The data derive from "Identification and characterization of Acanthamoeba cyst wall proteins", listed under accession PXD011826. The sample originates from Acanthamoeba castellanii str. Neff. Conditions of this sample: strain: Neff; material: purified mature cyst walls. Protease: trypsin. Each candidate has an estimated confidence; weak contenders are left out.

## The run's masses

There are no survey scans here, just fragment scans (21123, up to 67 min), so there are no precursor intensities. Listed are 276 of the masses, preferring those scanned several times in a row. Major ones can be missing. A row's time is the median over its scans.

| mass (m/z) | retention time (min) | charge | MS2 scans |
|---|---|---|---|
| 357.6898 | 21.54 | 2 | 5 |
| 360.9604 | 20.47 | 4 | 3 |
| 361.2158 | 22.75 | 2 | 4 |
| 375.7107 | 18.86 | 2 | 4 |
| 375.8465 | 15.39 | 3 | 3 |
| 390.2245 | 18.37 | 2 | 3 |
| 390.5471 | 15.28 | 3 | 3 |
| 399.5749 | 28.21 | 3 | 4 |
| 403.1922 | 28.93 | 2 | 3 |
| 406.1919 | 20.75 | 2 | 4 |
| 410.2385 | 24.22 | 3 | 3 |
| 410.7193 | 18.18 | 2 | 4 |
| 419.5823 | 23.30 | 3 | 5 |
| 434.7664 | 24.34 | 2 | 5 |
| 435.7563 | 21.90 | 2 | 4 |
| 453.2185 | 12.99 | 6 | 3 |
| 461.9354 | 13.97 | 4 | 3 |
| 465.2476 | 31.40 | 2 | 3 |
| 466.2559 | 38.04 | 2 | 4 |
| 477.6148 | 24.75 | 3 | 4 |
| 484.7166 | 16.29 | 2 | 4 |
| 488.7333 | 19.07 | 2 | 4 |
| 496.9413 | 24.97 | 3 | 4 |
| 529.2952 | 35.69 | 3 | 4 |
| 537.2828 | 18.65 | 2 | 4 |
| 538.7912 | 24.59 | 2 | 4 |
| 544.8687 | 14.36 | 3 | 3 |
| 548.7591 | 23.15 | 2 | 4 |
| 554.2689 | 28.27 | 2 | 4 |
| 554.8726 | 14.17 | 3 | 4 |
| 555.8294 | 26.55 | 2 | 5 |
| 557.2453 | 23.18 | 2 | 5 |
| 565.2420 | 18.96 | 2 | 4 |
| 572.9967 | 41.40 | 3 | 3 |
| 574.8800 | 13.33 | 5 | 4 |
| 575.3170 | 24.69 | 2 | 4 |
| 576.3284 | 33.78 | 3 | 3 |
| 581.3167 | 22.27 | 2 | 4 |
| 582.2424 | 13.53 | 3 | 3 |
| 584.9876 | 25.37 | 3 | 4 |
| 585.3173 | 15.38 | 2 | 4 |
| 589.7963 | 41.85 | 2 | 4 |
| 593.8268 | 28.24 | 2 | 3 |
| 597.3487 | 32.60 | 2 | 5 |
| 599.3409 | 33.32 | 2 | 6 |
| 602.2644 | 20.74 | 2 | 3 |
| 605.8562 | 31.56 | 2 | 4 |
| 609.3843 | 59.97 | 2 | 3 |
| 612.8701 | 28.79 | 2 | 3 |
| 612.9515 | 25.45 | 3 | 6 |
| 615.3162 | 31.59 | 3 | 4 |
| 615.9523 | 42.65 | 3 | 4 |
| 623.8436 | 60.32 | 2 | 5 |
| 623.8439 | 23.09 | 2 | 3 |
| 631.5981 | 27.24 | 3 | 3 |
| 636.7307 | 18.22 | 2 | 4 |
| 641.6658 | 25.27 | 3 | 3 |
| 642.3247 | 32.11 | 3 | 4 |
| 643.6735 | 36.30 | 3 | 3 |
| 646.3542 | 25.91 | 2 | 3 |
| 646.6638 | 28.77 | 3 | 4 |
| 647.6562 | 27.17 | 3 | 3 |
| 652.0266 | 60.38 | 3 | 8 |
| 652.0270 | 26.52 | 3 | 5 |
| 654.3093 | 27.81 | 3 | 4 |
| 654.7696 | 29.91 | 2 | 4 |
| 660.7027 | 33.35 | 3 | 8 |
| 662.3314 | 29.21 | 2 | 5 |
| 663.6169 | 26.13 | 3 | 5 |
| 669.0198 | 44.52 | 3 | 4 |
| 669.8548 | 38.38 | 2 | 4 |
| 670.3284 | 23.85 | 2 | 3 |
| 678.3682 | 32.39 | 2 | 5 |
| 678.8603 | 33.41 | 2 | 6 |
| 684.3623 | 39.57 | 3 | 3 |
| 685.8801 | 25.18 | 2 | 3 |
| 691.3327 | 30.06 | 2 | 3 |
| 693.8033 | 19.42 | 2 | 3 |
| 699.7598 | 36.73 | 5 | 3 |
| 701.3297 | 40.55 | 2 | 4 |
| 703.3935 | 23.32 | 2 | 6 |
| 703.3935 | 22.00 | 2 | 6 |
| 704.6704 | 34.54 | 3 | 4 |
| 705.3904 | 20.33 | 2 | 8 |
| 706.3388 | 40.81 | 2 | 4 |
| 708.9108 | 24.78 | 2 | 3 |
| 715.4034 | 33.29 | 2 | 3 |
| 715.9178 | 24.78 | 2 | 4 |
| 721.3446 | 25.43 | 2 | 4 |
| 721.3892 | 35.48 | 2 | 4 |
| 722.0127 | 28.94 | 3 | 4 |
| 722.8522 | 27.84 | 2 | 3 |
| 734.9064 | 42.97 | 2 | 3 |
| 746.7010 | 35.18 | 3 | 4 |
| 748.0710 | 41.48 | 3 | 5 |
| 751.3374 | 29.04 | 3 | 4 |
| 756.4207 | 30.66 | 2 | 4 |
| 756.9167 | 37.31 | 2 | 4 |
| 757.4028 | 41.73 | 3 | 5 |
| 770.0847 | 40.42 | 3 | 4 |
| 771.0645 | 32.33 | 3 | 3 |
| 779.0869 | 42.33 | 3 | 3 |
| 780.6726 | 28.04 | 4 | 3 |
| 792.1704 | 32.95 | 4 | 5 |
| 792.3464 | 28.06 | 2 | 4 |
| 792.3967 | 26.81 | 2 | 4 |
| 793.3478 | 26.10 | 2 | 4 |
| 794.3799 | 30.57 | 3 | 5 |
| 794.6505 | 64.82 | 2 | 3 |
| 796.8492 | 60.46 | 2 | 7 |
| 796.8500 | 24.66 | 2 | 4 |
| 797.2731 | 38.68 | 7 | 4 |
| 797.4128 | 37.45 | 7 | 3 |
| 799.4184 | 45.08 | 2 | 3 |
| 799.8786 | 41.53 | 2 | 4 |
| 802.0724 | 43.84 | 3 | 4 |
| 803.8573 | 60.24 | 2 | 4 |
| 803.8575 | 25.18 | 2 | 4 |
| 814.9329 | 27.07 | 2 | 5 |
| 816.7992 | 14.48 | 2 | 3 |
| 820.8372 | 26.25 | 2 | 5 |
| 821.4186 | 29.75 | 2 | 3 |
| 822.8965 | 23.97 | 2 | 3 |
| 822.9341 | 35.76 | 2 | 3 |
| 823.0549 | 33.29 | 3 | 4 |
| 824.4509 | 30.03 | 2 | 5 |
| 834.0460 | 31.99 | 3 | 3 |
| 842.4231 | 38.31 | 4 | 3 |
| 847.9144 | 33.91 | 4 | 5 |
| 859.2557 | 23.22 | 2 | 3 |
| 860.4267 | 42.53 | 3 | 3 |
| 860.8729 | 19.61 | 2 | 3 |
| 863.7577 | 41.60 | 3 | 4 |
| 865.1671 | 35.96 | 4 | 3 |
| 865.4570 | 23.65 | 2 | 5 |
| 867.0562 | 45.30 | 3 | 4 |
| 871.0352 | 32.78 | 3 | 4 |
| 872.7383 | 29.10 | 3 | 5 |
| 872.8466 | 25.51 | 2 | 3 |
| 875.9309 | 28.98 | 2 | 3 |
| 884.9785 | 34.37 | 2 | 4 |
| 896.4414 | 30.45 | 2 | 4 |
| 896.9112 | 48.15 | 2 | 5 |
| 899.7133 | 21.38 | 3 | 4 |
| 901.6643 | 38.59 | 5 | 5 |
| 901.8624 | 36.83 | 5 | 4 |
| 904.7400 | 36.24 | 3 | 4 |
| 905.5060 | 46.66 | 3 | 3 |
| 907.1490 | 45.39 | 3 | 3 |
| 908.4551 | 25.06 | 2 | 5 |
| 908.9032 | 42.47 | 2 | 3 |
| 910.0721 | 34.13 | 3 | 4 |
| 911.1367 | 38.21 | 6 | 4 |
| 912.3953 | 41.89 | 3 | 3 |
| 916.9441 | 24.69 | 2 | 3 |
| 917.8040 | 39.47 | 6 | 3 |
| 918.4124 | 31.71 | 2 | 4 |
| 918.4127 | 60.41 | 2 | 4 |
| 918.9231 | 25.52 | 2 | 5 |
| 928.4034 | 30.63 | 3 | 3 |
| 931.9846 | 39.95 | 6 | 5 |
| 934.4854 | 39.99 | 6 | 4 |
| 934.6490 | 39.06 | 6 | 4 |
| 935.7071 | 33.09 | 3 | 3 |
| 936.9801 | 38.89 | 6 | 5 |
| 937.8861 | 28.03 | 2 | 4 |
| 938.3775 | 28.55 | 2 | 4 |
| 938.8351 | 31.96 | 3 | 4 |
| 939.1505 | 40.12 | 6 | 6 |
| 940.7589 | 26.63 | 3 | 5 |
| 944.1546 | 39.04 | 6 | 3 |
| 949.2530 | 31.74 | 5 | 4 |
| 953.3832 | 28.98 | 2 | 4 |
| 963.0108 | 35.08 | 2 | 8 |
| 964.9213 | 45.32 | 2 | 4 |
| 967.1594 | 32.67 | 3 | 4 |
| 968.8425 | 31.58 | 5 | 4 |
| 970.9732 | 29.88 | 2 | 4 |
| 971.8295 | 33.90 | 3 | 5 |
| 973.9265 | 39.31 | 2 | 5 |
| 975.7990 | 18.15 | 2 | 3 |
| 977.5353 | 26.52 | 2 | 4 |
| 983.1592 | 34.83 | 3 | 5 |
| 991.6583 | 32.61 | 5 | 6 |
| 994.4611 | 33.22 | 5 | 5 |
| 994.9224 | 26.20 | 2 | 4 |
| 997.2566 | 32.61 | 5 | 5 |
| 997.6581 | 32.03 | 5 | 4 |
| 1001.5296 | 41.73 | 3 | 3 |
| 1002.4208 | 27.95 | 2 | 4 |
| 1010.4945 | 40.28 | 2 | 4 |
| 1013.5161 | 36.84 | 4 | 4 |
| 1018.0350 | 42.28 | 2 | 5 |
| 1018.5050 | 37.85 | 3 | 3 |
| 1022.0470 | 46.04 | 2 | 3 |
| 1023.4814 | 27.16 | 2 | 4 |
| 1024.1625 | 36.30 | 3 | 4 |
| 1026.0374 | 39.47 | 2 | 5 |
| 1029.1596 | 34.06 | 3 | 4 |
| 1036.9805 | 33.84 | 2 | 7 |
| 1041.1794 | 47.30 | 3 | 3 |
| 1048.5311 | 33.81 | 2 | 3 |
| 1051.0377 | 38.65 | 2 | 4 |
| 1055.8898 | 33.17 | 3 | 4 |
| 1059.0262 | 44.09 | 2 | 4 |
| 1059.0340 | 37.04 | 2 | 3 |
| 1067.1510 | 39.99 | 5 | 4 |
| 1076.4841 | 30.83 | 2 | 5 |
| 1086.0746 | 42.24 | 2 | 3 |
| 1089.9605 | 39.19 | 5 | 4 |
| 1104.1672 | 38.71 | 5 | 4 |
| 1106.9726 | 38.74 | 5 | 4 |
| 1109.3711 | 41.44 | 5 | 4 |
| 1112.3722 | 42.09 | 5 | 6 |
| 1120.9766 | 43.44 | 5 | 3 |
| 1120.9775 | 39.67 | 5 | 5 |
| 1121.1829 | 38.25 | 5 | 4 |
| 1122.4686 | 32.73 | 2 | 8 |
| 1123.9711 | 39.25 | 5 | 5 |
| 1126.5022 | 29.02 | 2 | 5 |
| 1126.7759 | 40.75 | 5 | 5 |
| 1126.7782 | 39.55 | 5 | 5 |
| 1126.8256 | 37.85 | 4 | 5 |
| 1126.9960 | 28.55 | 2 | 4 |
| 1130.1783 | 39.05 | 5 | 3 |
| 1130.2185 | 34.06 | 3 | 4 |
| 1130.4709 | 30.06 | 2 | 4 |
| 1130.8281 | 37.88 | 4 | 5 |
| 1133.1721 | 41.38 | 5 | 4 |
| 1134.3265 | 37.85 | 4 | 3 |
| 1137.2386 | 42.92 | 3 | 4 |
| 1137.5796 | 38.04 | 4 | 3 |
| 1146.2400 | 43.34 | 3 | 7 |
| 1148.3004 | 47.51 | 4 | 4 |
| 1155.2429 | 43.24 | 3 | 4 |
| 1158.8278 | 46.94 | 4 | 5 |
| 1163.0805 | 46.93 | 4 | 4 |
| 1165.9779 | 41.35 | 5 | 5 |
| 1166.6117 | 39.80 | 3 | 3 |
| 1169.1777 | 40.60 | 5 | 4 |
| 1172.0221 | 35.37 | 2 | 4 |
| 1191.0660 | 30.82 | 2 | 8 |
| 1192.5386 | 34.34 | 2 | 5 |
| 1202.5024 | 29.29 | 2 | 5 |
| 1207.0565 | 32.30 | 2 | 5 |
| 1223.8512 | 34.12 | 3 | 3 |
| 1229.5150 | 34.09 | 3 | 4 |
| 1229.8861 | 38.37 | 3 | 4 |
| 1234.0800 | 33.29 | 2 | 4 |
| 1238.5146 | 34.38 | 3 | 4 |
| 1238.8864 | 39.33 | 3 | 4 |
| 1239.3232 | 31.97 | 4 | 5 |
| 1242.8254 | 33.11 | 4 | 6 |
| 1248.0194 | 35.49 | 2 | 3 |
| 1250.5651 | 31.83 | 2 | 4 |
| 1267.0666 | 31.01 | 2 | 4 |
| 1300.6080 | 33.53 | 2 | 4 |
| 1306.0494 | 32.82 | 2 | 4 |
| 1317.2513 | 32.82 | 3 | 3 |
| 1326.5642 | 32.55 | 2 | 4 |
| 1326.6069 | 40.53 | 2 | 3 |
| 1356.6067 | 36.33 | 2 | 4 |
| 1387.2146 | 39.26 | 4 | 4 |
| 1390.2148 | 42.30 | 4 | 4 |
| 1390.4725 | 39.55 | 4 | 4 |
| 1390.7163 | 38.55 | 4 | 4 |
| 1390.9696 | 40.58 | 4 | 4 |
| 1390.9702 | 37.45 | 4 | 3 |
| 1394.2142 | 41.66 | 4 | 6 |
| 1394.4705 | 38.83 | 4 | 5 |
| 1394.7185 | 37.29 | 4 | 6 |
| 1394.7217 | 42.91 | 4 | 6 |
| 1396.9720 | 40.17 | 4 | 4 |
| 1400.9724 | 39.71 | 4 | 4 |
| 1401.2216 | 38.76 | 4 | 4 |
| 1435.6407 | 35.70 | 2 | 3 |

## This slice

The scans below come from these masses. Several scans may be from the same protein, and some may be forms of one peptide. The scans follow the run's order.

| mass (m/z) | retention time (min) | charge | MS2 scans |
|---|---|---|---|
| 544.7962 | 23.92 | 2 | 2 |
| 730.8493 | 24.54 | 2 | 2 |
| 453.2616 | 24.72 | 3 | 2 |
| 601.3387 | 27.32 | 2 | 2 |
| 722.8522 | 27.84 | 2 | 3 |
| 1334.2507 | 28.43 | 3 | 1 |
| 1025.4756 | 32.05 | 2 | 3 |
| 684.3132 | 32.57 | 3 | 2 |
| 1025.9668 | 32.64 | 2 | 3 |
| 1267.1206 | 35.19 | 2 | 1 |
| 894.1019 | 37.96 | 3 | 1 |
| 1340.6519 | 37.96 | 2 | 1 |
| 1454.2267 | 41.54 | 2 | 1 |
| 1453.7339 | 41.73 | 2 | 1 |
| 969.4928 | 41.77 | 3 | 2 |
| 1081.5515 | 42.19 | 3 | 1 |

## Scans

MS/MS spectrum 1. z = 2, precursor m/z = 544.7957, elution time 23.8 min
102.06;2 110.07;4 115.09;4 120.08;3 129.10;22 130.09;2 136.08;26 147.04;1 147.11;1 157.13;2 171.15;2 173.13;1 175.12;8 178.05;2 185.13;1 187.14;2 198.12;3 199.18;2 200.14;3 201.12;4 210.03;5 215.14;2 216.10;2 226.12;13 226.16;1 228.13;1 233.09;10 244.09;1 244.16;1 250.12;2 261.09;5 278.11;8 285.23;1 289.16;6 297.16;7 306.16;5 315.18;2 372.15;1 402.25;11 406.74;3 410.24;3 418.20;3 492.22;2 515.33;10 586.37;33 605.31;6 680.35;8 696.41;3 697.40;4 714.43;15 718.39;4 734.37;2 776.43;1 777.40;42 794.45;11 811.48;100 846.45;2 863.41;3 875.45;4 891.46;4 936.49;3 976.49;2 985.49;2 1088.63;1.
Ions assigned:
175.12 → y1
289.16 → y3
402.25 → y4
515.33 → y5
586.37 → y6
714.43 → y7
811.48 → y8
278.11 → b2
697.40 → y7-NH3
794.45 → y8-NH3
261.09 → b2-NH3
250.12 → a2
157.13 → AI-CO internal
185.13 → AI internal
198.12 → PQ-CO internal
226.12 → PQ internal
228.13 → LGG internal
297.16 → PQA internal
410.24 → PQAI internal
136.08 → imm. Y
Peptide candidates: {"YNPQAILGGR": "99%"}

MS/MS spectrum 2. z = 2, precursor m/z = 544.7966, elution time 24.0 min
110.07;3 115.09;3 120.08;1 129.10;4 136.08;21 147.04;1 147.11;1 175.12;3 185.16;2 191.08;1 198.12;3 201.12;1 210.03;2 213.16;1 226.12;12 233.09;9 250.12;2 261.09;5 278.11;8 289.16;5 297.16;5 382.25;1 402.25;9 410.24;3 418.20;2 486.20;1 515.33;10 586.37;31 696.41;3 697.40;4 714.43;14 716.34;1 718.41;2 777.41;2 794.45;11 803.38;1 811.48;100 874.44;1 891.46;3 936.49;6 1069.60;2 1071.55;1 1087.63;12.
Same precursor as scan 1 and at about the same time. Recurring here: scan 1's b2, y1, y3, y4, y5, y6, y7 and y8.
Ions assigned:
175.12 → y1
289.16 → y3
402.25 → y4
515.33 → y5
586.37 → y6
714.43 → y7
811.48 → y8
278.11 → b2
697.40 → y7-NH3
794.45 → y8-NH3
261.09 → b2-NH3
486.20 → b4-NH3
250.12 → a2
198.12 → PQ-CO internal
226.12 → PQ internal
297.16 → PQA internal
410.24 → PQAI internal
136.08 → imm. Y
Peptide candidates: {"YNPQAILGGR": "99%"}

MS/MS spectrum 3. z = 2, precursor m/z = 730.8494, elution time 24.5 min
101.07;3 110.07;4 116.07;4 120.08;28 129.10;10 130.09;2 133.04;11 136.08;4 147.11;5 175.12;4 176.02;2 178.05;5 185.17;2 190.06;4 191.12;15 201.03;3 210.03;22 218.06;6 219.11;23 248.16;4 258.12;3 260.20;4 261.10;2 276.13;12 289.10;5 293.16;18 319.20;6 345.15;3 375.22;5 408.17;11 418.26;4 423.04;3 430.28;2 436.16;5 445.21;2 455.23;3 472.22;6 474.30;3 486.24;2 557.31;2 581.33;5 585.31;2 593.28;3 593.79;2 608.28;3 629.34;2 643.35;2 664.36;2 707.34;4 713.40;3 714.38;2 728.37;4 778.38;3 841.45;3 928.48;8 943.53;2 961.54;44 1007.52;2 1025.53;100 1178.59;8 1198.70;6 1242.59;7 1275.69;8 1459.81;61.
Ions assigned:
147.11 → y1
248.16 → y2
319.20 → y3
418.26 → y4
581.33 → y5
728.37 → y6
841.45 → y7
928.48 → y8
1025.53 → y9
593.28 → y10^2+
1242.59 → y11
219.11 → b2
276.13 → b3
436.16 → b4
129.10 → y1-H2O
130.09 → y1-NH3
664.36 → y6-CH4SO
961.54 → y9-CH4SO
1007.52 → y9-H2O
1178.59 → y11-CH4SO
258.12 → b3-H2O
191.12 → a2
408.17 → a4
190.06 → GC(+57.02)-CO internal
218.06 → GC(+57.02) internal
289.10 → AGC(+57.02) internal
445.21 → PSLM(+15.99) internal
608.28 → PSLM(+15.99)Y internal
707.34 → PSLM(+15.99)YV internal
120.08 → imm. F
133.04 → imm. C(cam)
136.08 → imm. Y
Peptide candidates: {"FAGC(+57.02)PSLM(+15.99)YVATK": "99%"}

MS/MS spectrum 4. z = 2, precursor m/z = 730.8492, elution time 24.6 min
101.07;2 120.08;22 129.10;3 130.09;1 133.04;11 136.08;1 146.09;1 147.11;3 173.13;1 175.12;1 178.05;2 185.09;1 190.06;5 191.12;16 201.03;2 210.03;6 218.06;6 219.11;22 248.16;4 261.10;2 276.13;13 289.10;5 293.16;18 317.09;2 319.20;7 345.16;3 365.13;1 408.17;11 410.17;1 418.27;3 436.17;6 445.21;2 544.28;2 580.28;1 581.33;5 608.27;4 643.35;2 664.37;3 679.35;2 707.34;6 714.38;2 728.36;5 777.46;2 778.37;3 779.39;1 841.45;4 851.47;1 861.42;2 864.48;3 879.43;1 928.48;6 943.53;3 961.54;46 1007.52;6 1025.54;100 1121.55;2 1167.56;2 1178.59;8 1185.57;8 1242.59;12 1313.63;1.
The same precursor as scan 3 and at about the same time. Recurring here: scan 3's y3, y4, y5, y6, y7, y8, y9 and y11.
Ions assigned:
147.11 → y1
248.16 → y2
319.20 → y3
418.27 → y4
581.33 → y5
728.36 → y6
841.45 → y7
928.48 → y8
1025.54 → y9
1185.57 → y10
1242.59 → y11
1313.63 → y12
219.11 → b2
276.13 → b3
436.17 → b4
129.10 → y1-H2O
130.09 → y1-NH3
664.37 → y6-CH4SO
777.46 → y7-CH4SO
864.48 → y8-CH4SO
961.54 → y9-CH4SO
1007.52 → y9-H2O
1167.56 → y10-H2O
1178.59 → y11-CH4SO
191.12 → a2
408.17 → a4
185.09 → PS internal
190.06 → GC(+57.02)-CO internal
218.06 → GC(+57.02) internal
289.10 → AGC(+57.02) internal
410.17 → M(+15.99)YV internal
445.21 → PSLM(+15.99) internal
608.27 → PSLM(+15.99)Y internal
707.34 → PSLM(+15.99)YV internal
120.08 → imm. F
133.04 → imm. C(cam)
136.08 → imm. Y
Peptide candidates: {"FAGC(+57.02)PSLM(+15.99)YVATK": "99%"}

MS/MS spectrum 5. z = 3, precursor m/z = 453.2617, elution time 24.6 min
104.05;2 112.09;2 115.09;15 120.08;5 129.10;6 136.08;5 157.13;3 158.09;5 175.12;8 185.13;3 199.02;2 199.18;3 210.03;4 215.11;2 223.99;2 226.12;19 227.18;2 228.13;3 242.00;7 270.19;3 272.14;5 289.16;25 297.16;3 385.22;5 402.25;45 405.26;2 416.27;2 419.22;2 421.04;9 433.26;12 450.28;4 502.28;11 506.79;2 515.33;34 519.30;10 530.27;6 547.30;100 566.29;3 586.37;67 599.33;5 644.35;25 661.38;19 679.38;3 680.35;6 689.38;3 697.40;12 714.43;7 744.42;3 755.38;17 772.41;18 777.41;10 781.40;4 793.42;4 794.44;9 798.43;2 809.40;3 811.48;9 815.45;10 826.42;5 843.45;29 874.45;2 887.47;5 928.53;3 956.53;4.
Relative to scan 2, the neutral mass is about 269.18 Da heavier. Recurring here: that scan's y1, y3, y4, y5, y6, y7 and y8. Moved by the same mass: scan 2's b2 to 547.30 (b4 here).
Ions assigned:
175.12 → y1
289.16 → y3
402.25 → y4
515.33 → y5
586.37 → y6
714.43 → y7
811.48 → y8
270.19 → b2
433.26 → b3
547.30 → b4
644.35 → b5
772.41 → b6
843.45 → b7
956.53 → b8
158.09 → y1-NH3
215.11 → y2-NH3
272.14 → y3-NH3
385.22 → y4-NH3
697.40 → y7-NH3
530.27 → b4-NH3
755.38 → b6-NH3
826.42 → b7-NH3
405.26 → a3
519.30 → a4
744.42 → a6
815.45 → a7
928.53 → a8
157.13 → AI-CO internal
185.13 → AI internal
199.18 → IL-CO internal
226.12 → PQ internal
227.18 → IL internal
228.13 → LGG internal
297.16 → PQA internal
112.09 → imm. R-NH3
136.08 → imm. Y
Peptide candidates: {"RLYNPQAILGGR": "99%"}

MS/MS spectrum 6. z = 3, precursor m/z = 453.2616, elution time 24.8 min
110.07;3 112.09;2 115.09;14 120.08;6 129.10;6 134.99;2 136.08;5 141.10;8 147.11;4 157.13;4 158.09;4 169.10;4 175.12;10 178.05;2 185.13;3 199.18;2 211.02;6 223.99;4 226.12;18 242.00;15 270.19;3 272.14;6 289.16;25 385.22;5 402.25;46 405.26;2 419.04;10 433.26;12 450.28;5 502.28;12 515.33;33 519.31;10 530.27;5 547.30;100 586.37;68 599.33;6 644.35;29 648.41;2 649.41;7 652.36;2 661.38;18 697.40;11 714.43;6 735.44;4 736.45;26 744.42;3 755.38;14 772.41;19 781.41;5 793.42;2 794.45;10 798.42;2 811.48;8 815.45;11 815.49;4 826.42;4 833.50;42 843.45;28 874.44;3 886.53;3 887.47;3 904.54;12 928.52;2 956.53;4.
Same precursor as scan 5 and at about the same time. Recurring here: that scan's b8, y1, y3, y4, y5, y6, y7 and y8.
Ions assigned:
175.12 → y1
289.16 → y3
402.25 → y4
515.33 → y5
586.37 → y6
714.43 → y7
811.48 → y8
270.19 → b2
433.26 → b3
547.30 → b4
644.35 → b5
772.41 → b6
843.45 → b7
956.53 → b8
158.09 → y1-NH3
272.14 → y3-NH3
385.22 → y4-NH3
697.40 → y7-NH3
794.45 → y8-NH3
530.27 → b4-NH3
755.38 → b6-NH3
826.42 → b7-NH3
405.26 → a3
519.31 → a4
744.42 → a6
815.45 → a7
157.13 → AI-CO internal
185.13 → AI internal
226.12 → PQ internal
112.09 → imm. R-NH3
136.08 → imm. Y
Peptide candidates: {"RLYNPQAILGGR": "99%"}

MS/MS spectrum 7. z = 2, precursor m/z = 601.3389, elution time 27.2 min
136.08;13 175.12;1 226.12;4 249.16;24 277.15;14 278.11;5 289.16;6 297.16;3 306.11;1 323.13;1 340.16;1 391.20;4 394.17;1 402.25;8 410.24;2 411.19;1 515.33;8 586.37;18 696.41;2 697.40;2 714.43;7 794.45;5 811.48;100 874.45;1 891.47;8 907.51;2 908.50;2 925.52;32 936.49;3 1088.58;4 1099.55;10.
Compared with scan 2, this peptide measures about 113.08 Da heavier. The peaks in common include scan 2's y1, y3, y4, y5, y6, y7 and y8. Moved by the same mass: that scan's b2 to 391.20 (b3 here).
Ions assigned:
175.12 → y1
289.16 → y3
402.25 → y4
515.33 → y5
586.37 → y6
714.43 → y7
811.48 → y8
925.52 → y9
1088.58 → y10
277.15 → b2
391.20 → b3
697.40 → y7-NH3
794.45 → y8-NH3
908.50 → y9-NH3
249.16 → a2
226.12 → PQ internal
278.11 → YN internal
297.16 → PQA internal
340.16 → NPQ internal
410.24 → PQAI internal
136.08 → imm. Y
Peptide candidates: {"LYNPQAILGGR": "99%"}

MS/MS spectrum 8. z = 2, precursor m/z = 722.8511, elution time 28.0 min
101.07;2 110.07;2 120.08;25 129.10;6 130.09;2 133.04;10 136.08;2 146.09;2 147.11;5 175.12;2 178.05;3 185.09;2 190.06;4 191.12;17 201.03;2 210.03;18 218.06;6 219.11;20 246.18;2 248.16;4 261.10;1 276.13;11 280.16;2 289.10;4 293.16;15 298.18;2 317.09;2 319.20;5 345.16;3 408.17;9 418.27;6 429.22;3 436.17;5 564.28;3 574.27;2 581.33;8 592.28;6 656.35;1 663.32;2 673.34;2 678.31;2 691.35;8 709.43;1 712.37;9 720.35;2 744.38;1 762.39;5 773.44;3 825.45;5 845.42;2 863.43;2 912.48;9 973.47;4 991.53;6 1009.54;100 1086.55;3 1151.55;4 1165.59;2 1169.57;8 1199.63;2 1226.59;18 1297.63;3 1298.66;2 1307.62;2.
Relative to scan 4, the neutral mass is about 16.00 Da lighter. The peaks in common include scan 4's b2, b3, b4, y1, y2, y3, y4 and y5. Shifted by that mass: scan 4's y6 to 712.37, y7 to 825.45, y8 to 912.48, y9 to 1009.54, y10 to 1169.57.
Ions assigned:
147.11 → y1
248.16 → y2
319.20 → y3
418.27 → y4
581.33 → y5
712.37 → y6
825.45 → y7
912.48 → y8
1009.54 → y9
1169.57 → y10
1226.59 → y11
1297.63 → y12
219.11 → b2
276.13 → b3
436.17 → b4
129.10 → y1-H2O
130.09 → y1-NH3
991.53 → y9-H2O
1151.55 → y10-H2O
191.12 → a2
408.17 → a4
185.09 → PS internal
190.06 → GC(+57.02)-CO internal
218.06 → GC(+57.02) internal
280.16 → PSL-H2O internal
289.10 → AGC(+57.02) internal
298.18 → PSL internal
429.22 → PSLM internal
592.28 → PSLMY internal
691.35 → PSLMYV internal
120.08 → imm. F
133.04 → imm. C(cam)
136.08 → imm. Y
Peptide candidates: {"FAGC(+57.02)PSLMYVATK": "99%"}

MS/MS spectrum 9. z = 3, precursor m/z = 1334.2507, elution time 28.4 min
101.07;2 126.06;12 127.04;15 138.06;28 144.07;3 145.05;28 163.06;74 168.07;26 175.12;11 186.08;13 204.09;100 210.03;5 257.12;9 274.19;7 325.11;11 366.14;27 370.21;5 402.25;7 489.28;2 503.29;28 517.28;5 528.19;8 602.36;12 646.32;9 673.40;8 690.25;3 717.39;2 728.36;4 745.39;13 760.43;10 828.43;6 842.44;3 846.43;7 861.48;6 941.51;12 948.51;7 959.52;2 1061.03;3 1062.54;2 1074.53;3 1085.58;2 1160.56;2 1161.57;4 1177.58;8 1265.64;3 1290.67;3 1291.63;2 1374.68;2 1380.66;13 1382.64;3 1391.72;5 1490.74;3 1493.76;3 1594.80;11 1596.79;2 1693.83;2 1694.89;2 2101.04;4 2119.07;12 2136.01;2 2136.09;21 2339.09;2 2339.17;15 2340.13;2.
Ions assigned:
175.12 → y1
274.19 → y2
402.25 → y3
503.29 → y4
602.36 → y5
673.40 → y6
760.43 → y7
861.48 → y8
948.51 → y9
1062.54 → y10
1177.58 → y11
1290.67 → y12
1391.72 → y13
257.12 → b3
370.21 → b4
517.28 → b5
646.32 → b6
745.39 → b7
846.43 → b8
959.52 → b9
1160.56 → y11-NH3
1374.68 → y13-NH3
728.36 → b7-NH3
828.43 → b8-H2O
941.51 → b9-H2O
101.07 → a2
489.28 → a5
138.06 → ox HexNAc fragment
144.07 → ox HexNAc fragment
168.07 → ox HexNAc-2H2O
186.08 → ox HexNAc-H2O
204.09 → ox HexNAc
366.14 → ox HexHexNAc
528.19 → ox Hex2HexNAc
2136.09 → Y0
2339.17 → Y1
Peptide candidates: {"AGQIFEVTIDN(+1864.63)STSAVTQVR": "90%"}

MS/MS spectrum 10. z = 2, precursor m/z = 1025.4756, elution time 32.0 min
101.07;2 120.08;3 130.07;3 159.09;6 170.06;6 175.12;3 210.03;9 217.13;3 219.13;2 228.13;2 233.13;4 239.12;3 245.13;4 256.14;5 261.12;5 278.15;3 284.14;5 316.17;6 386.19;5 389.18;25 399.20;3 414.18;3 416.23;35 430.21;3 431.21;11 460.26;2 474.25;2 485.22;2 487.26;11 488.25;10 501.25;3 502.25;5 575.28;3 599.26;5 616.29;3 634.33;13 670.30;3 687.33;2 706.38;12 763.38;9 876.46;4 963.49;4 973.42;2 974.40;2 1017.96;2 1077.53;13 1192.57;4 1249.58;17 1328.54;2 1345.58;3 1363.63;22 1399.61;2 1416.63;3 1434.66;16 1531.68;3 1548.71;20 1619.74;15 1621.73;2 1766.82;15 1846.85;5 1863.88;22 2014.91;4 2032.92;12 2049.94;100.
Ions assigned:
175.12 → y1
416.23 → y4
487.26 → y5
634.33 → y6
763.38 → y7
876.46 → y8
963.49 → y9
1077.53 → y10
1192.57 → y11
1249.58 → y12
1363.63 → y13
1434.66 → y14
1548.71 → y15
1619.74 → y16
1766.82 → y17
1863.88 → y18
284.14 → b2
431.21 → b3
502.25 → b4
616.29 → b5
687.33 → b6
973.42 → b9
1416.63 → b13
399.20 → y4-NH3
1531.68 → y15-NH3
1846.85 → y18-NH3
599.26 → b5-NH3
670.30 → b6-NH3
256.14 → a2
474.25 → a4
2049.94 → prec
217.13 → PF-CO internal
245.13 → PF internal
316.17 → PFA internal
430.21 → PFAN internal
501.25 → PFANA internal
120.08 → imm. F
159.09 → imm. W
Peptide candidates: {"WPFANANGDNSLEFAPGSR": "99%"}

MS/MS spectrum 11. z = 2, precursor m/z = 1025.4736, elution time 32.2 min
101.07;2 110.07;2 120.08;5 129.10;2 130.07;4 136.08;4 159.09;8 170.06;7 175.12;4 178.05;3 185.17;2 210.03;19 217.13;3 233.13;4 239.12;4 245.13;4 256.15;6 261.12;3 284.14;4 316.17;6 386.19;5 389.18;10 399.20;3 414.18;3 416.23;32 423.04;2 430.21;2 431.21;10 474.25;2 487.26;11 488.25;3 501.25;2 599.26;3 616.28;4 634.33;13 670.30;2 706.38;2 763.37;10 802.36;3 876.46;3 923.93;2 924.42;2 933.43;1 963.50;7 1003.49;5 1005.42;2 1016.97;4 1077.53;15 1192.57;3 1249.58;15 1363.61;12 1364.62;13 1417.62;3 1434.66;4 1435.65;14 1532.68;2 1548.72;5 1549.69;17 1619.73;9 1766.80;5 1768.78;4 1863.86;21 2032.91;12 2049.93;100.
The same precursor as scan 10 and at about the same time. Shared peaks include scan 10's y11, y12, y13, y14, y15, y16, y17 and y18.
Ions assigned:
175.12 → y1
416.23 → y4
487.26 → y5
634.33 → y6
763.37 → y7
876.46 → y8
963.50 → y9
1077.53 → y10
1192.57 → y11
1249.58 → y12
1363.61 → y13
1434.66 → y14
1548.72 → y15
1619.73 → y16
1766.80 → y17
1863.86 → y18
284.14 → b2
431.21 → b3
616.28 → b5
245.13 → y2-NH3
399.20 → y4-NH3
1417.62 → y14-NH3
923.93 → y18-NH3^2+
599.26 → b5-NH3
670.30 → b6-NH3
256.15 → a2
1016.97 → prec-NH3^2+
2049.93 → prec
316.17 → PFA internal
430.21 → PFAN internal
120.08 → imm. F
159.09 → imm. W
1364.62 → y13 M+1
Peptide candidates: {"WPFANANGDNSLEFAPGSR": "99%"}

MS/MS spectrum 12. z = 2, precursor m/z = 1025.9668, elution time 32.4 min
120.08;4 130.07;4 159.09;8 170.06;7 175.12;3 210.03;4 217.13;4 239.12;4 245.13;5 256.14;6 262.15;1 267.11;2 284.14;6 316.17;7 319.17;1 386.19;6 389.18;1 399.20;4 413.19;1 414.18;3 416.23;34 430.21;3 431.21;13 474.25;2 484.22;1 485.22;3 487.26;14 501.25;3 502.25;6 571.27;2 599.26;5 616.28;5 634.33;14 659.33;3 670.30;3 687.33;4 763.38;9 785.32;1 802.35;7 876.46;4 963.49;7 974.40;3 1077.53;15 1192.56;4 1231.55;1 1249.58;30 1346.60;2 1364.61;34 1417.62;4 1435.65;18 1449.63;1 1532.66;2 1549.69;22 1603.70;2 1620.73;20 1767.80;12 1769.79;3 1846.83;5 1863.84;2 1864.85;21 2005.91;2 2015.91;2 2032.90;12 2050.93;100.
Relative to scan 10, the neutral mass is about 0.98 Da heavier. Recurring here: scan 10's y5, y6, y7, y8, y9, y10, y11 and y12. Shifted by that mass: scan 10's b9 to 974.40, y13 to 1364.61, y14 to 1435.65, y15 to 1549.69, y16 to 1620.73.
Ions assigned:
175.12 → y1
262.15 → y2
319.17 → y3
416.23 → y4
487.26 → y5
634.33 → y6
763.38 → y7
876.46 → y8
963.49 → y9
1077.53 → y10
1192.56 → y11
1249.58 → y12
1364.61 → y13
1435.65 → y14
1549.69 → y15
1620.73 → y16
1767.80 → y17
1864.85 → y18
284.14 → b2
431.21 → b3
502.25 → b4
687.33 → b6
802.35 → b7
974.40 → b9
399.20 → y4-NH3
1346.60 → y13-H2O
1532.66 → y15-NH3
1603.70 → y16-NH3
1846.83 → y18-H2O
599.26 → b5-NH3
670.30 → b6-NH3
785.32 → b7-NH3
256.14 → a2
474.25 → a4
659.33 → a6
2050.93 → prec
217.13 → PF-CO internal
245.13 → PF internal
316.17 → PFA internal
430.21 → PFAN internal
501.25 → PFANA internal
120.08 → imm. F
159.09 → imm. W
Peptide candidates: {"WPFANAN(+0.98)GDNSLEFAPGSR": "99%"}

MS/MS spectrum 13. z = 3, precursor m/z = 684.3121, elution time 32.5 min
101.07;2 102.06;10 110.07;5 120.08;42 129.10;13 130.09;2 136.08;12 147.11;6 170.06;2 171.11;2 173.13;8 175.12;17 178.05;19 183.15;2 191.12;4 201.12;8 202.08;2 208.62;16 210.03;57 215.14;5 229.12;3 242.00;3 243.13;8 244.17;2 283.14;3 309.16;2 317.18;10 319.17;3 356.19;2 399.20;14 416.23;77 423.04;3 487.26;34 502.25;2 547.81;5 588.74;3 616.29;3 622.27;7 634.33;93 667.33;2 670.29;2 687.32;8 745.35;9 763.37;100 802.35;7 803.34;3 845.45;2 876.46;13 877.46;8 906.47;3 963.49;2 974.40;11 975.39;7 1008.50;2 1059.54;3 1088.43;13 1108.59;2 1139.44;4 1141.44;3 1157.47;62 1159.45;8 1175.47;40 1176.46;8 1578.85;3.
Same neutral mass as scan 12, in a different charge state and at about the same time. Recurring here: that scan's y1, y3, y4, y5, y6, y7, y8 and y9.
Ions assigned:
175.12 → y1
319.17 → y3
416.23 → y4
208.62 → y4^2+
487.26 → y5
634.33 → y6
763.37 → y7
876.46 → y8
963.49 → y9
502.25 → b4
616.29 → b5
687.32 → b6
802.35 → b7
974.40 → b9
1175.47 → b11
399.20 → y4-NH3
309.16 → y6-NH3^2+
670.29 → b6-NH3
1157.47 → b11-H2O
173.13 → SL-CO internal
201.12 → SL internal
202.08 → NS internal
215.14 → LE-CO internal
243.13 → LE internal
102.06 → imm. E
120.08 → imm. F
Peptide candidates: {"WPFANAN(+0.98)GDNSLEFAPGSR": "99%"}

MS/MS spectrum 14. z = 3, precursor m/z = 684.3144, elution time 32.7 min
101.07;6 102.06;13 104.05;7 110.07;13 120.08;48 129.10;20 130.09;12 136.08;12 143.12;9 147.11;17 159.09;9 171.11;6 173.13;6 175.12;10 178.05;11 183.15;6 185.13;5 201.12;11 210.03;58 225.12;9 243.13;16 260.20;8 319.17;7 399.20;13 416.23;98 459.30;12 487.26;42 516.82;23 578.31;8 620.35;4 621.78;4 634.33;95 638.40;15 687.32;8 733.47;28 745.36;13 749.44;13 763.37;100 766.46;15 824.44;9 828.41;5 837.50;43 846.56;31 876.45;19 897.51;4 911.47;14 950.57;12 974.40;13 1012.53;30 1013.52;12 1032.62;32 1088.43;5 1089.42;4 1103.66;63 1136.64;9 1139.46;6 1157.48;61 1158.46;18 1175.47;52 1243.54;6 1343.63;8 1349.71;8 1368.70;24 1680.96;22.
The same neutral mass as scan 12, in a different charge state and at about the same time. Recurring here: scan 12's b9, y1, y3, y4, y5, y6, y7 and y8.
Ions assigned:
175.12 → y1
319.17 → y3
416.23 → y4
487.26 → y5
634.33 → y6
763.37 → y7
876.45 → y8
687.32 → b6
974.40 → b9
1088.43 → b10
1175.47 → b11
399.20 → y4-NH3
745.36 → y7-H2O
1157.48 → b11-H2O
1158.46 → b11-NH3
173.13 → SL-CO internal
201.12 → SL internal
225.12 → LE-H2O internal
243.13 → LE internal
102.06 → imm. E
120.08 → imm. F
159.09 → imm. W
Peptide candidates: {"WPFANAN(+0.98)GDNSLEFAPGSR": "85%", "WPFAN(+0.98)ANGDNSLEFAPGSR": "5%"}
The site of the modification is ambiguous.

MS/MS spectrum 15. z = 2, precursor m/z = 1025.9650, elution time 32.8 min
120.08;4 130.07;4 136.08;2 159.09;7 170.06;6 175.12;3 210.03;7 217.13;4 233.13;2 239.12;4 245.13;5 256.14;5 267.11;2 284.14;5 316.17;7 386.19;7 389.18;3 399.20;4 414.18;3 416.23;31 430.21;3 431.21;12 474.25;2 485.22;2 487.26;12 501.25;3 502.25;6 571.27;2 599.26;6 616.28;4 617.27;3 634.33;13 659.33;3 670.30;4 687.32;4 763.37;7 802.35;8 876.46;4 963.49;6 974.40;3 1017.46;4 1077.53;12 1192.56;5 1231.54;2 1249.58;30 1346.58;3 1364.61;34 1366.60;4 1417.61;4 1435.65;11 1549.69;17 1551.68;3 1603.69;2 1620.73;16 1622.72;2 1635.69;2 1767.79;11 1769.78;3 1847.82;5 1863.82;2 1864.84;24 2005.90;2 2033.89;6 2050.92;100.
The same neutral mass as scan 13, in a different charge state and at about the same time. Recurring here: that scan's b9, y1, y4, y5, y6, y7, y8 and y9.
Ions assigned:
175.12 → y1
416.23 → y4
487.26 → y5
634.33 → y6
763.37 → y7
876.46 → y8
963.49 → y9
1077.53 → y10
1192.56 → y11
1249.58 → y12
1364.61 → y13
1435.65 → y14
1549.69 → y15
1620.73 → y16
1767.79 → y17
1864.84 → y18
284.14 → b2
431.21 → b3
502.25 → b4
616.28 → b5
687.32 → b6
802.35 → b7
974.40 → b9
1417.61 → b13
1635.69 → b15
399.20 → y4-NH3
1603.69 → y16-NH3
1847.82 → y18-NH3
599.26 → b5-NH3
670.30 → b6-NH3
256.14 → a2
474.25 → a4
659.33 → a6
1017.46 → prec-NH3^2+
2050.92 → prec
217.13 → PF-CO internal
245.13 → PF internal
316.17 → PFA internal
430.21 → PFAN internal
501.25 → PFANA internal
120.08 → imm. F
159.09 → imm. W
Peptide candidates: {"WPFANAN(+0.98)GDNSLEFAPGSR": "99%"}

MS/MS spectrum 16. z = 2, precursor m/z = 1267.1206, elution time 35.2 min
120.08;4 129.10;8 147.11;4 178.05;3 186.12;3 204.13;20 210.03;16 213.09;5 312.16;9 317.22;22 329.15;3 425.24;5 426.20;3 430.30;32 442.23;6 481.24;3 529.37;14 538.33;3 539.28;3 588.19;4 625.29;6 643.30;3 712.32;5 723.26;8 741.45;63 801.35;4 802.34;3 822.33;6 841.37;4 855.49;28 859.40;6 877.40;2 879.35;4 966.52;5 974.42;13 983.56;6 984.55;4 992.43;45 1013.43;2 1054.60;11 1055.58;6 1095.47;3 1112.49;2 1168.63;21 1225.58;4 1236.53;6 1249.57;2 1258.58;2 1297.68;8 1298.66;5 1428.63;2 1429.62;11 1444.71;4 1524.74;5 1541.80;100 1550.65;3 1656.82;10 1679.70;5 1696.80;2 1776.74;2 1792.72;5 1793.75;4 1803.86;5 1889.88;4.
Ions assigned:
147.11 → y1
204.13 → y2
317.22 → y3
430.30 → y4
529.37 → y5
741.45 → y7
855.49 → y8
983.56 → y9
1054.60 → y10
1168.63 → y11
1297.68 → y12
1541.80 → y14
1656.82 → y15
442.23 → b5
643.30 → b8
877.40 → b10
992.43 → b11
129.10 → y1-H2O
186.12 → y2-H2O
966.52 → y9-NH3
481.24 → b6-H2O
625.29 → b8-H2O
712.32 → b9-H2O
859.40 → b10-H2O
974.42 → b11-H2O
213.09 → DP internal
312.16 → PDV internal
329.15 → GVGD internal
425.24 → PDVL internal
426.20 → NPDV internal
538.33 → PDVLL internal
120.08 → imm. F
Peptide candidates: {"LGVGDGGSSFDPFENAQNPDVLLGK": "99%"}

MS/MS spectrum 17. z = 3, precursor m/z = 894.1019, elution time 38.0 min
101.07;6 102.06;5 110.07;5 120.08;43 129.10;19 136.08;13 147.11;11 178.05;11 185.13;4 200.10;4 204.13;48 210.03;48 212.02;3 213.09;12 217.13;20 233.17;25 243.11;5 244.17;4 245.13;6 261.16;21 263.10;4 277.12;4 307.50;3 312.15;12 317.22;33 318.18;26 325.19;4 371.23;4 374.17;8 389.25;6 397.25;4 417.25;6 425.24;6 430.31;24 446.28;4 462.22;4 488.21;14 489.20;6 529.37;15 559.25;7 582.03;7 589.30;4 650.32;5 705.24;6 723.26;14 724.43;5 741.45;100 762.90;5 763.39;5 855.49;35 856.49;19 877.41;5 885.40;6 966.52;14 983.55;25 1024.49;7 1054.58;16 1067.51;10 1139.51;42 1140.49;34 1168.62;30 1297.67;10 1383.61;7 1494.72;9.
Relative to scan 16, the neutral mass is about 147.06 Da heavier. Shared peaks include scan 16's y4, y5, y7, y8, y9, y10, y11 and y12. Moved by the same mass: that scan's b11 to 1139.51 (b12 here).
Ions assigned:
147.11 → y1
204.13 → y2
317.22 → y3
430.31 → y4
529.37 → y5
741.45 → y7
371.23 → y7^2+
855.49 → y8
983.55 → y9
1054.58 → y10
1168.62 → y11
1297.67 → y12
261.16 → b2
318.18 → b3
417.25 → b4
589.30 → b6
877.41 → b10
1024.49 → b11
1139.51 → b12
1383.61 → b14
129.10 → y1-H2O
724.43 → y7-NH3
966.52 → y9-NH3
762.90 → y14-NH3^2+
233.17 → a2
389.25 → a4
200.10 → AQ internal
213.09 → DP internal
217.13 → PF-CO internal
243.11 → QN internal
245.13 → PF internal
263.10 → FD internal
277.12 → FE internal
312.15 → PDV internal
374.17 → PFE internal
425.24 → PDVL internal
488.21 → PFEN internal
559.25 → PFENA internal
101.07 → imm. Q
102.06 → imm. E
120.08 → imm. F
Peptide candidates: {"FLGVGDGGSSFDPFENAQNPDVLLGK": "99%"}

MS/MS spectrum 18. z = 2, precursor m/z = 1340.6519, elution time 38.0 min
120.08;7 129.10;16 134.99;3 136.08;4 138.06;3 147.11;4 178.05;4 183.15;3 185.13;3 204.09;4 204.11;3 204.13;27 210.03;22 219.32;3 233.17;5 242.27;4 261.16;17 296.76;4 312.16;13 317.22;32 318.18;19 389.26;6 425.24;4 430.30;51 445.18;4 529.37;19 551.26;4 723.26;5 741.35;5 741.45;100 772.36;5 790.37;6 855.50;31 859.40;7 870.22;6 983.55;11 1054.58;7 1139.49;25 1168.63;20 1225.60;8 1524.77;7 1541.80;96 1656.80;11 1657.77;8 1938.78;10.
The same neutral mass as scan 17, at another charge and at about the same time. The peaks in common include scan 17's y2, y3, y4, y5, y7, y8, y9 and y11.
Ions assigned:
147.11 → y1
204.13 → y2
317.22 → y3
430.30 → y4
529.37 → y5
741.45 → y7
855.50 → y8
983.55 → y9
1168.63 → y11
1541.80 → y14
1656.80 → y15
261.16 → b2
318.18 → b3
790.37 → b9
1139.49 → b12
129.10 → y1-H2O
1524.77 → y14-NH3
772.36 → b9-H2O
859.40 → b10-H2O
233.17 → a2
312.16 → PDV internal
425.24 → PDVL internal
120.08 → imm. F
Peptide candidates: {"FLGVGDGGSSFDPFENAQNPDVLLGK": "99%"}

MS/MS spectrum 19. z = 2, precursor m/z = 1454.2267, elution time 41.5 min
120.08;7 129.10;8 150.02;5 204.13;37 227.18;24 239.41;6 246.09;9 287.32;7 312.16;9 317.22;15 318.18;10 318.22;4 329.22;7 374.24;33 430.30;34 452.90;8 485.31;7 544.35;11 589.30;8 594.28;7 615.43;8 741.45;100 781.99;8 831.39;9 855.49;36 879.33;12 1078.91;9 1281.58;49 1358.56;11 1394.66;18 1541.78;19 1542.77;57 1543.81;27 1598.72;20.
Relative to scan 18, the neutral mass is about 227.15 Da heavier. The peaks in common include scan 18's y2, y3, y4, y7 and y8.
Ions assigned:
204.13 → y2
317.22 → y3
430.30 → y4
741.45 → y7
855.49 → y8
1542.77 → y14
227.18 → b2
374.24 → b3
544.35 → b5
129.10 → y1-H2O
312.16 → PDV internal
318.18 → FLG internal
120.08 → imm. F
Peptide candidates: {"LLFLGVGDGGSSFDPFEN(+0.98)AQNPDVLLGK": "60%", "LLFLGVGDGGSSFDPFENAQ(+0.98)NPDVLLGK": "25%"}

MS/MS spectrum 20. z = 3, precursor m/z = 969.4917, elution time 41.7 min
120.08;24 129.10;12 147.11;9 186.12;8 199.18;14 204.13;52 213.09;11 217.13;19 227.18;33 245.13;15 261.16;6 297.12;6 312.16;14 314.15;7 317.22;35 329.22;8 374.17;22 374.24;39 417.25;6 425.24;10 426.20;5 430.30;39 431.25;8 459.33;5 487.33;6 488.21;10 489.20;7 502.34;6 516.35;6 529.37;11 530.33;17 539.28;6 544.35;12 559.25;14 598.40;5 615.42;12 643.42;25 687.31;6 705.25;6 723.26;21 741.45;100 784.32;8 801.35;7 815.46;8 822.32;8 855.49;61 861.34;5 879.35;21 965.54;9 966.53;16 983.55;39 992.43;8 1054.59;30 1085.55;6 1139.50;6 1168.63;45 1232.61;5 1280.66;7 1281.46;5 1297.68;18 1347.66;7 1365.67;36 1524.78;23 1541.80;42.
Relative to scan 18, this peptide measures about 226.16 Da heavier. Recurring here: scan 18's y3, y4, y5, y7, y8, y9, y11 and y14. Moved by the same mass: scan 18's b2 to 487.33 (b4 here), b3 to 544.35 (b5 here), b12 to 1365.67 (b14 here).
Ions assigned:
147.11 → y1
204.13 → y2
317.22 → y3
430.30 → y4
529.37 → y5
741.45 → y7
855.49 → y8
983.55 → y9
1054.59 → y10
1168.63 → y11
1297.68 → y12
1541.80 → y14
227.18 → b2
374.24 → b3
487.33 → b4
544.35 → b5
643.42 → b6
815.46 → b8
1365.67 → b14
129.10 → y1-H2O
186.12 → y2-H2O
965.54 → y9-H2O
966.53 → y9-NH3
1280.66 → y12-NH3
1524.78 → y14-NH3
1347.66 → b14-H2O
199.18 → a2
459.33 → a4
516.35 → a5
615.42 → a6
213.09 → DP internal
217.13 → PF-CO internal
245.13 → PF internal
261.16 → LF internal
312.16 → PDV internal
314.15 → NAQ internal
374.17 → PFE internal
417.25 → FLGV internal
425.24 → PDVL internal
426.20 → NPDV internal
488.21 → PFEN internal
489.20 → DPFE internal
559.25 → PFENA internal
687.31 → PFENAQ internal
120.08 → imm. F
Peptide candidates: {"LLFLGVGDGGSSFDPFENAQNPDVLLGK": "99%"}

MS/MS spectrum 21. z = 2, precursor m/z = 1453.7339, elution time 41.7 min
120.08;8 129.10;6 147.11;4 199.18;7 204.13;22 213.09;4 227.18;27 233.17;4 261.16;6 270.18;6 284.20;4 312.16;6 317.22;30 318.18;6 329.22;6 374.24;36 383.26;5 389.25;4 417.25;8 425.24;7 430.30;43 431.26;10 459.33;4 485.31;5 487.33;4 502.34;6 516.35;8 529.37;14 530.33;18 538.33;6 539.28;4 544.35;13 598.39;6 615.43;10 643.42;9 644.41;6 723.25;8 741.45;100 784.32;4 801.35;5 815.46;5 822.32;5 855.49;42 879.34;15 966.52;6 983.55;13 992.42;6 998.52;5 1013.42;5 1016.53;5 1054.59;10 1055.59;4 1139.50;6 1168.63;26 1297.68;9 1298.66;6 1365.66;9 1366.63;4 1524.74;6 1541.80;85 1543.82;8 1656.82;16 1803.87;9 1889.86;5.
Same neutral mass as scan 20, at another charge and at about the same time. The peaks in common include scan 20's y5, y7, y8, y9, y10, y11, y12 and y14.
Ions assigned:
147.11 → y1
204.13 → y2
317.22 → y3
430.30 → y4
529.37 → y5
741.45 → y7
855.49 → y8
983.55 → y9
1054.59 → y10
1168.63 → y11
1297.68 → y12
1541.80 → y14
1656.82 → y15
227.18 → b2
374.24 → b3
487.33 → b4
544.35 → b5
643.42 → b6
815.46 → b8
1365.66 → b14
129.10 → y1-H2O
199.18 → a2
459.33 → a4
516.35 → a5
615.43 → a6
213.09 → DP internal
233.17 → LF-CO internal
261.16 → LF internal
270.18 → LGV internal
284.20 → LLG internal
312.16 → PDV internal
318.18 → FLG internal
383.26 → VLLG internal
417.25 → FLGV internal
538.33 → PDVLL internal
120.08 → imm. F
Peptide candidates: {"LLFLGVGDGGSSFDPFENAQNPDVLLGK": "99%"}

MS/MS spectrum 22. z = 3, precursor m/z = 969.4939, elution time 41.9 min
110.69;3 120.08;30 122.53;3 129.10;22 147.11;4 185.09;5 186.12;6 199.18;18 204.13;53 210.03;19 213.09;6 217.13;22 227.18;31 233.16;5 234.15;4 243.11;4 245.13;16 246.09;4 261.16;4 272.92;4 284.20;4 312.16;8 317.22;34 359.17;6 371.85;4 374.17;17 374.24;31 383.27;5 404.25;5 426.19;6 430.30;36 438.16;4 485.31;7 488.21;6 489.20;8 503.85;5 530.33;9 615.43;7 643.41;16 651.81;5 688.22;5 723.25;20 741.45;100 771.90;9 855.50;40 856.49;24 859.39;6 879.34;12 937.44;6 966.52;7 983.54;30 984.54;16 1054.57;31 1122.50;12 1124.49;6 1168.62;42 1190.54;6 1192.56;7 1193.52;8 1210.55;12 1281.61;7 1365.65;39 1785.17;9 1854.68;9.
The same precursor as scan 20 and at about the same time. Recurring here: scan 20's y2, y3, y4, y7, y8, y9, y10 and y11.
Ions assigned:
147.11 → y1
204.13 → y2
317.22 → y3
430.30 → y4
741.45 → y7
855.50 → y8
983.54 → y9
1054.57 → y10
1168.62 → y11
227.18 → b2
374.24 → b3
643.41 → b6
1365.65 → b14
129.10 → y1-H2O
186.12 → y2-H2O
966.52 → y9-NH3
937.44 → y17-NH3^2+
199.18 → a2
185.09 → DP-CO internal
213.09 → DP internal
217.13 → PF-CO internal
243.11 → QN internal
245.13 → PF internal
284.20 → LLG internal
312.16 → PDV internal
374.17 → PFE internal
383.27 → VLLG internal
426.19 → NPDV internal
488.21 → PFEN internal
120.08 → imm. F
Peptide candidates: {"LLFLGVGDGGSSFDPFENAQNPDVLLGK": "90%"}

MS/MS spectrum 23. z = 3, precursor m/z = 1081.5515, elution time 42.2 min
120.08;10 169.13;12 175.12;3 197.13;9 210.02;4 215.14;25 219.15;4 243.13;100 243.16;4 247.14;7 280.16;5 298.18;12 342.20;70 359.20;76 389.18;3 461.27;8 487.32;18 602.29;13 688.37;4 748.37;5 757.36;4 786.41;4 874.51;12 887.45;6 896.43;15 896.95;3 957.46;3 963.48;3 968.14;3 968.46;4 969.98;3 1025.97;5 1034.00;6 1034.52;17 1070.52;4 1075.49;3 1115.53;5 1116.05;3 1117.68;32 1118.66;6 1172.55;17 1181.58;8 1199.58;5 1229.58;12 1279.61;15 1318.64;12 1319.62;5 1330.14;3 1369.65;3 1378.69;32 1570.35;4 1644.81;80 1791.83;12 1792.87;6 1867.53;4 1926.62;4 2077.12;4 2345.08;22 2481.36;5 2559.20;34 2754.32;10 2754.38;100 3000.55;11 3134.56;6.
Ions assigned:
175.12 → y1
359.20 → y3
602.29 → y6
786.41 → y8
887.45 → y9
1034.52 → y10
1181.58 → y11
1318.64 → y12
1644.81 → y15
896.43 → y16^2+
969.98 → y17^2+
1034.00 → y18^2+
1115.53 → y19^2+
1172.55 → y20^2+
1279.61 → y22^2+
2754.38 → y24
3000.55 → y26
243.13 → b2
342.20 → b3
215.14 → a2
169.13 → PV-CO internal
197.13 → PV internal
219.15 → VF-CO internal
247.14 → VF internal
280.16 → PVT-H2O internal
298.18 → PVT internal
688.37 → PVTINY internal
120.08 → imm. F
Peptide candidates: {"LEVFPVTINYQFFPTQHFFTALGADPSR": "99%"}

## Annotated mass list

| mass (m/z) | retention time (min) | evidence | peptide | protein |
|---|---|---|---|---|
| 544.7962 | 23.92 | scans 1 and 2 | YNPQAILGGR | Uncharacterized protein (L8GDY5) |
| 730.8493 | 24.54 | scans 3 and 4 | FAGC(+57.02)PSLM(+15.99)YVATK | Uncharacterized protein (L8GDY5) |
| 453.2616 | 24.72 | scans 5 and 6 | RLYNPQAILGGR | Uncharacterized protein (L8GDY5) |
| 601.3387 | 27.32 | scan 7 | LYNPQAILGGR | Uncharacterized protein (L8GDY5) |
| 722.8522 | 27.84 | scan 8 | FAGC(+57.02)PSLMYVATK | Uncharacterized protein (L8GDY5) |
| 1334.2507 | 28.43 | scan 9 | AGQIFEVTIDN(+1864.63)STSAVTQVR | Uncharacterized protein (L8GDY5) |
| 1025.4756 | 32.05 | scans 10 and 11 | WPFANANGDNSLEFAPGSR | Uncharacterized protein (L8GDY5) |
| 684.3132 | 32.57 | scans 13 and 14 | WPFANAN(+0.98)GDNSLEFAPGSR | Uncharacterized protein (L8GDY5) |
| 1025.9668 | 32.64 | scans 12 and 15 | WPFANAN(+0.98)GDNSLEFAPGSR | Uncharacterized protein (L8GDY5) |
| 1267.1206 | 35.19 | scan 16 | LGVGDGGSSFDPFENAQNPDVLLGK | Uncharacterized protein (L8GDY5) |
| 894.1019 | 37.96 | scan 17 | FLGVGDGGSSFDPFENAQNPDVLLGK | Uncharacterized protein (L8GDY5) |
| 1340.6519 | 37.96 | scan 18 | FLGVGDGGSSFDPFENAQNPDVLLGK | Uncharacterized protein (L8GDY5) |
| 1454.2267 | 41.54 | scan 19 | LLFLGVGDGGSSFDPFEN(+0.98)AQNPDVLLGK (uncertain) | Uncharacterized protein (L8GDY5) |
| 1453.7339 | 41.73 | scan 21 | LLFLGVGDGGSSFDPFENAQNPDVLLGK | Uncharacterized protein (L8GDY5) |
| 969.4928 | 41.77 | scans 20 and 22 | LLFLGVGDGGSSFDPFENAQNPDVLLGK | Uncharacterized protein (L8GDY5) |
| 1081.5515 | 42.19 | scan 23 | LEVFPVTINYQFFPTQHFFTALGADPSR | Uncharacterized protein (L8GDY5) |

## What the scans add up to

- Scans 1, 2, 3, 4, 5, 6, 7, 8, 9, 10, 11, 12, 13, 14, 15, 16, 17, 18, 19, 20, 21, 22 and 23: 10 peptides of Uncharacterized protein (ACA1_145900, L8GDY5). These scans cover residues 370-402, 520-566, 836-847 and 1005-1032 of its 1101 residues.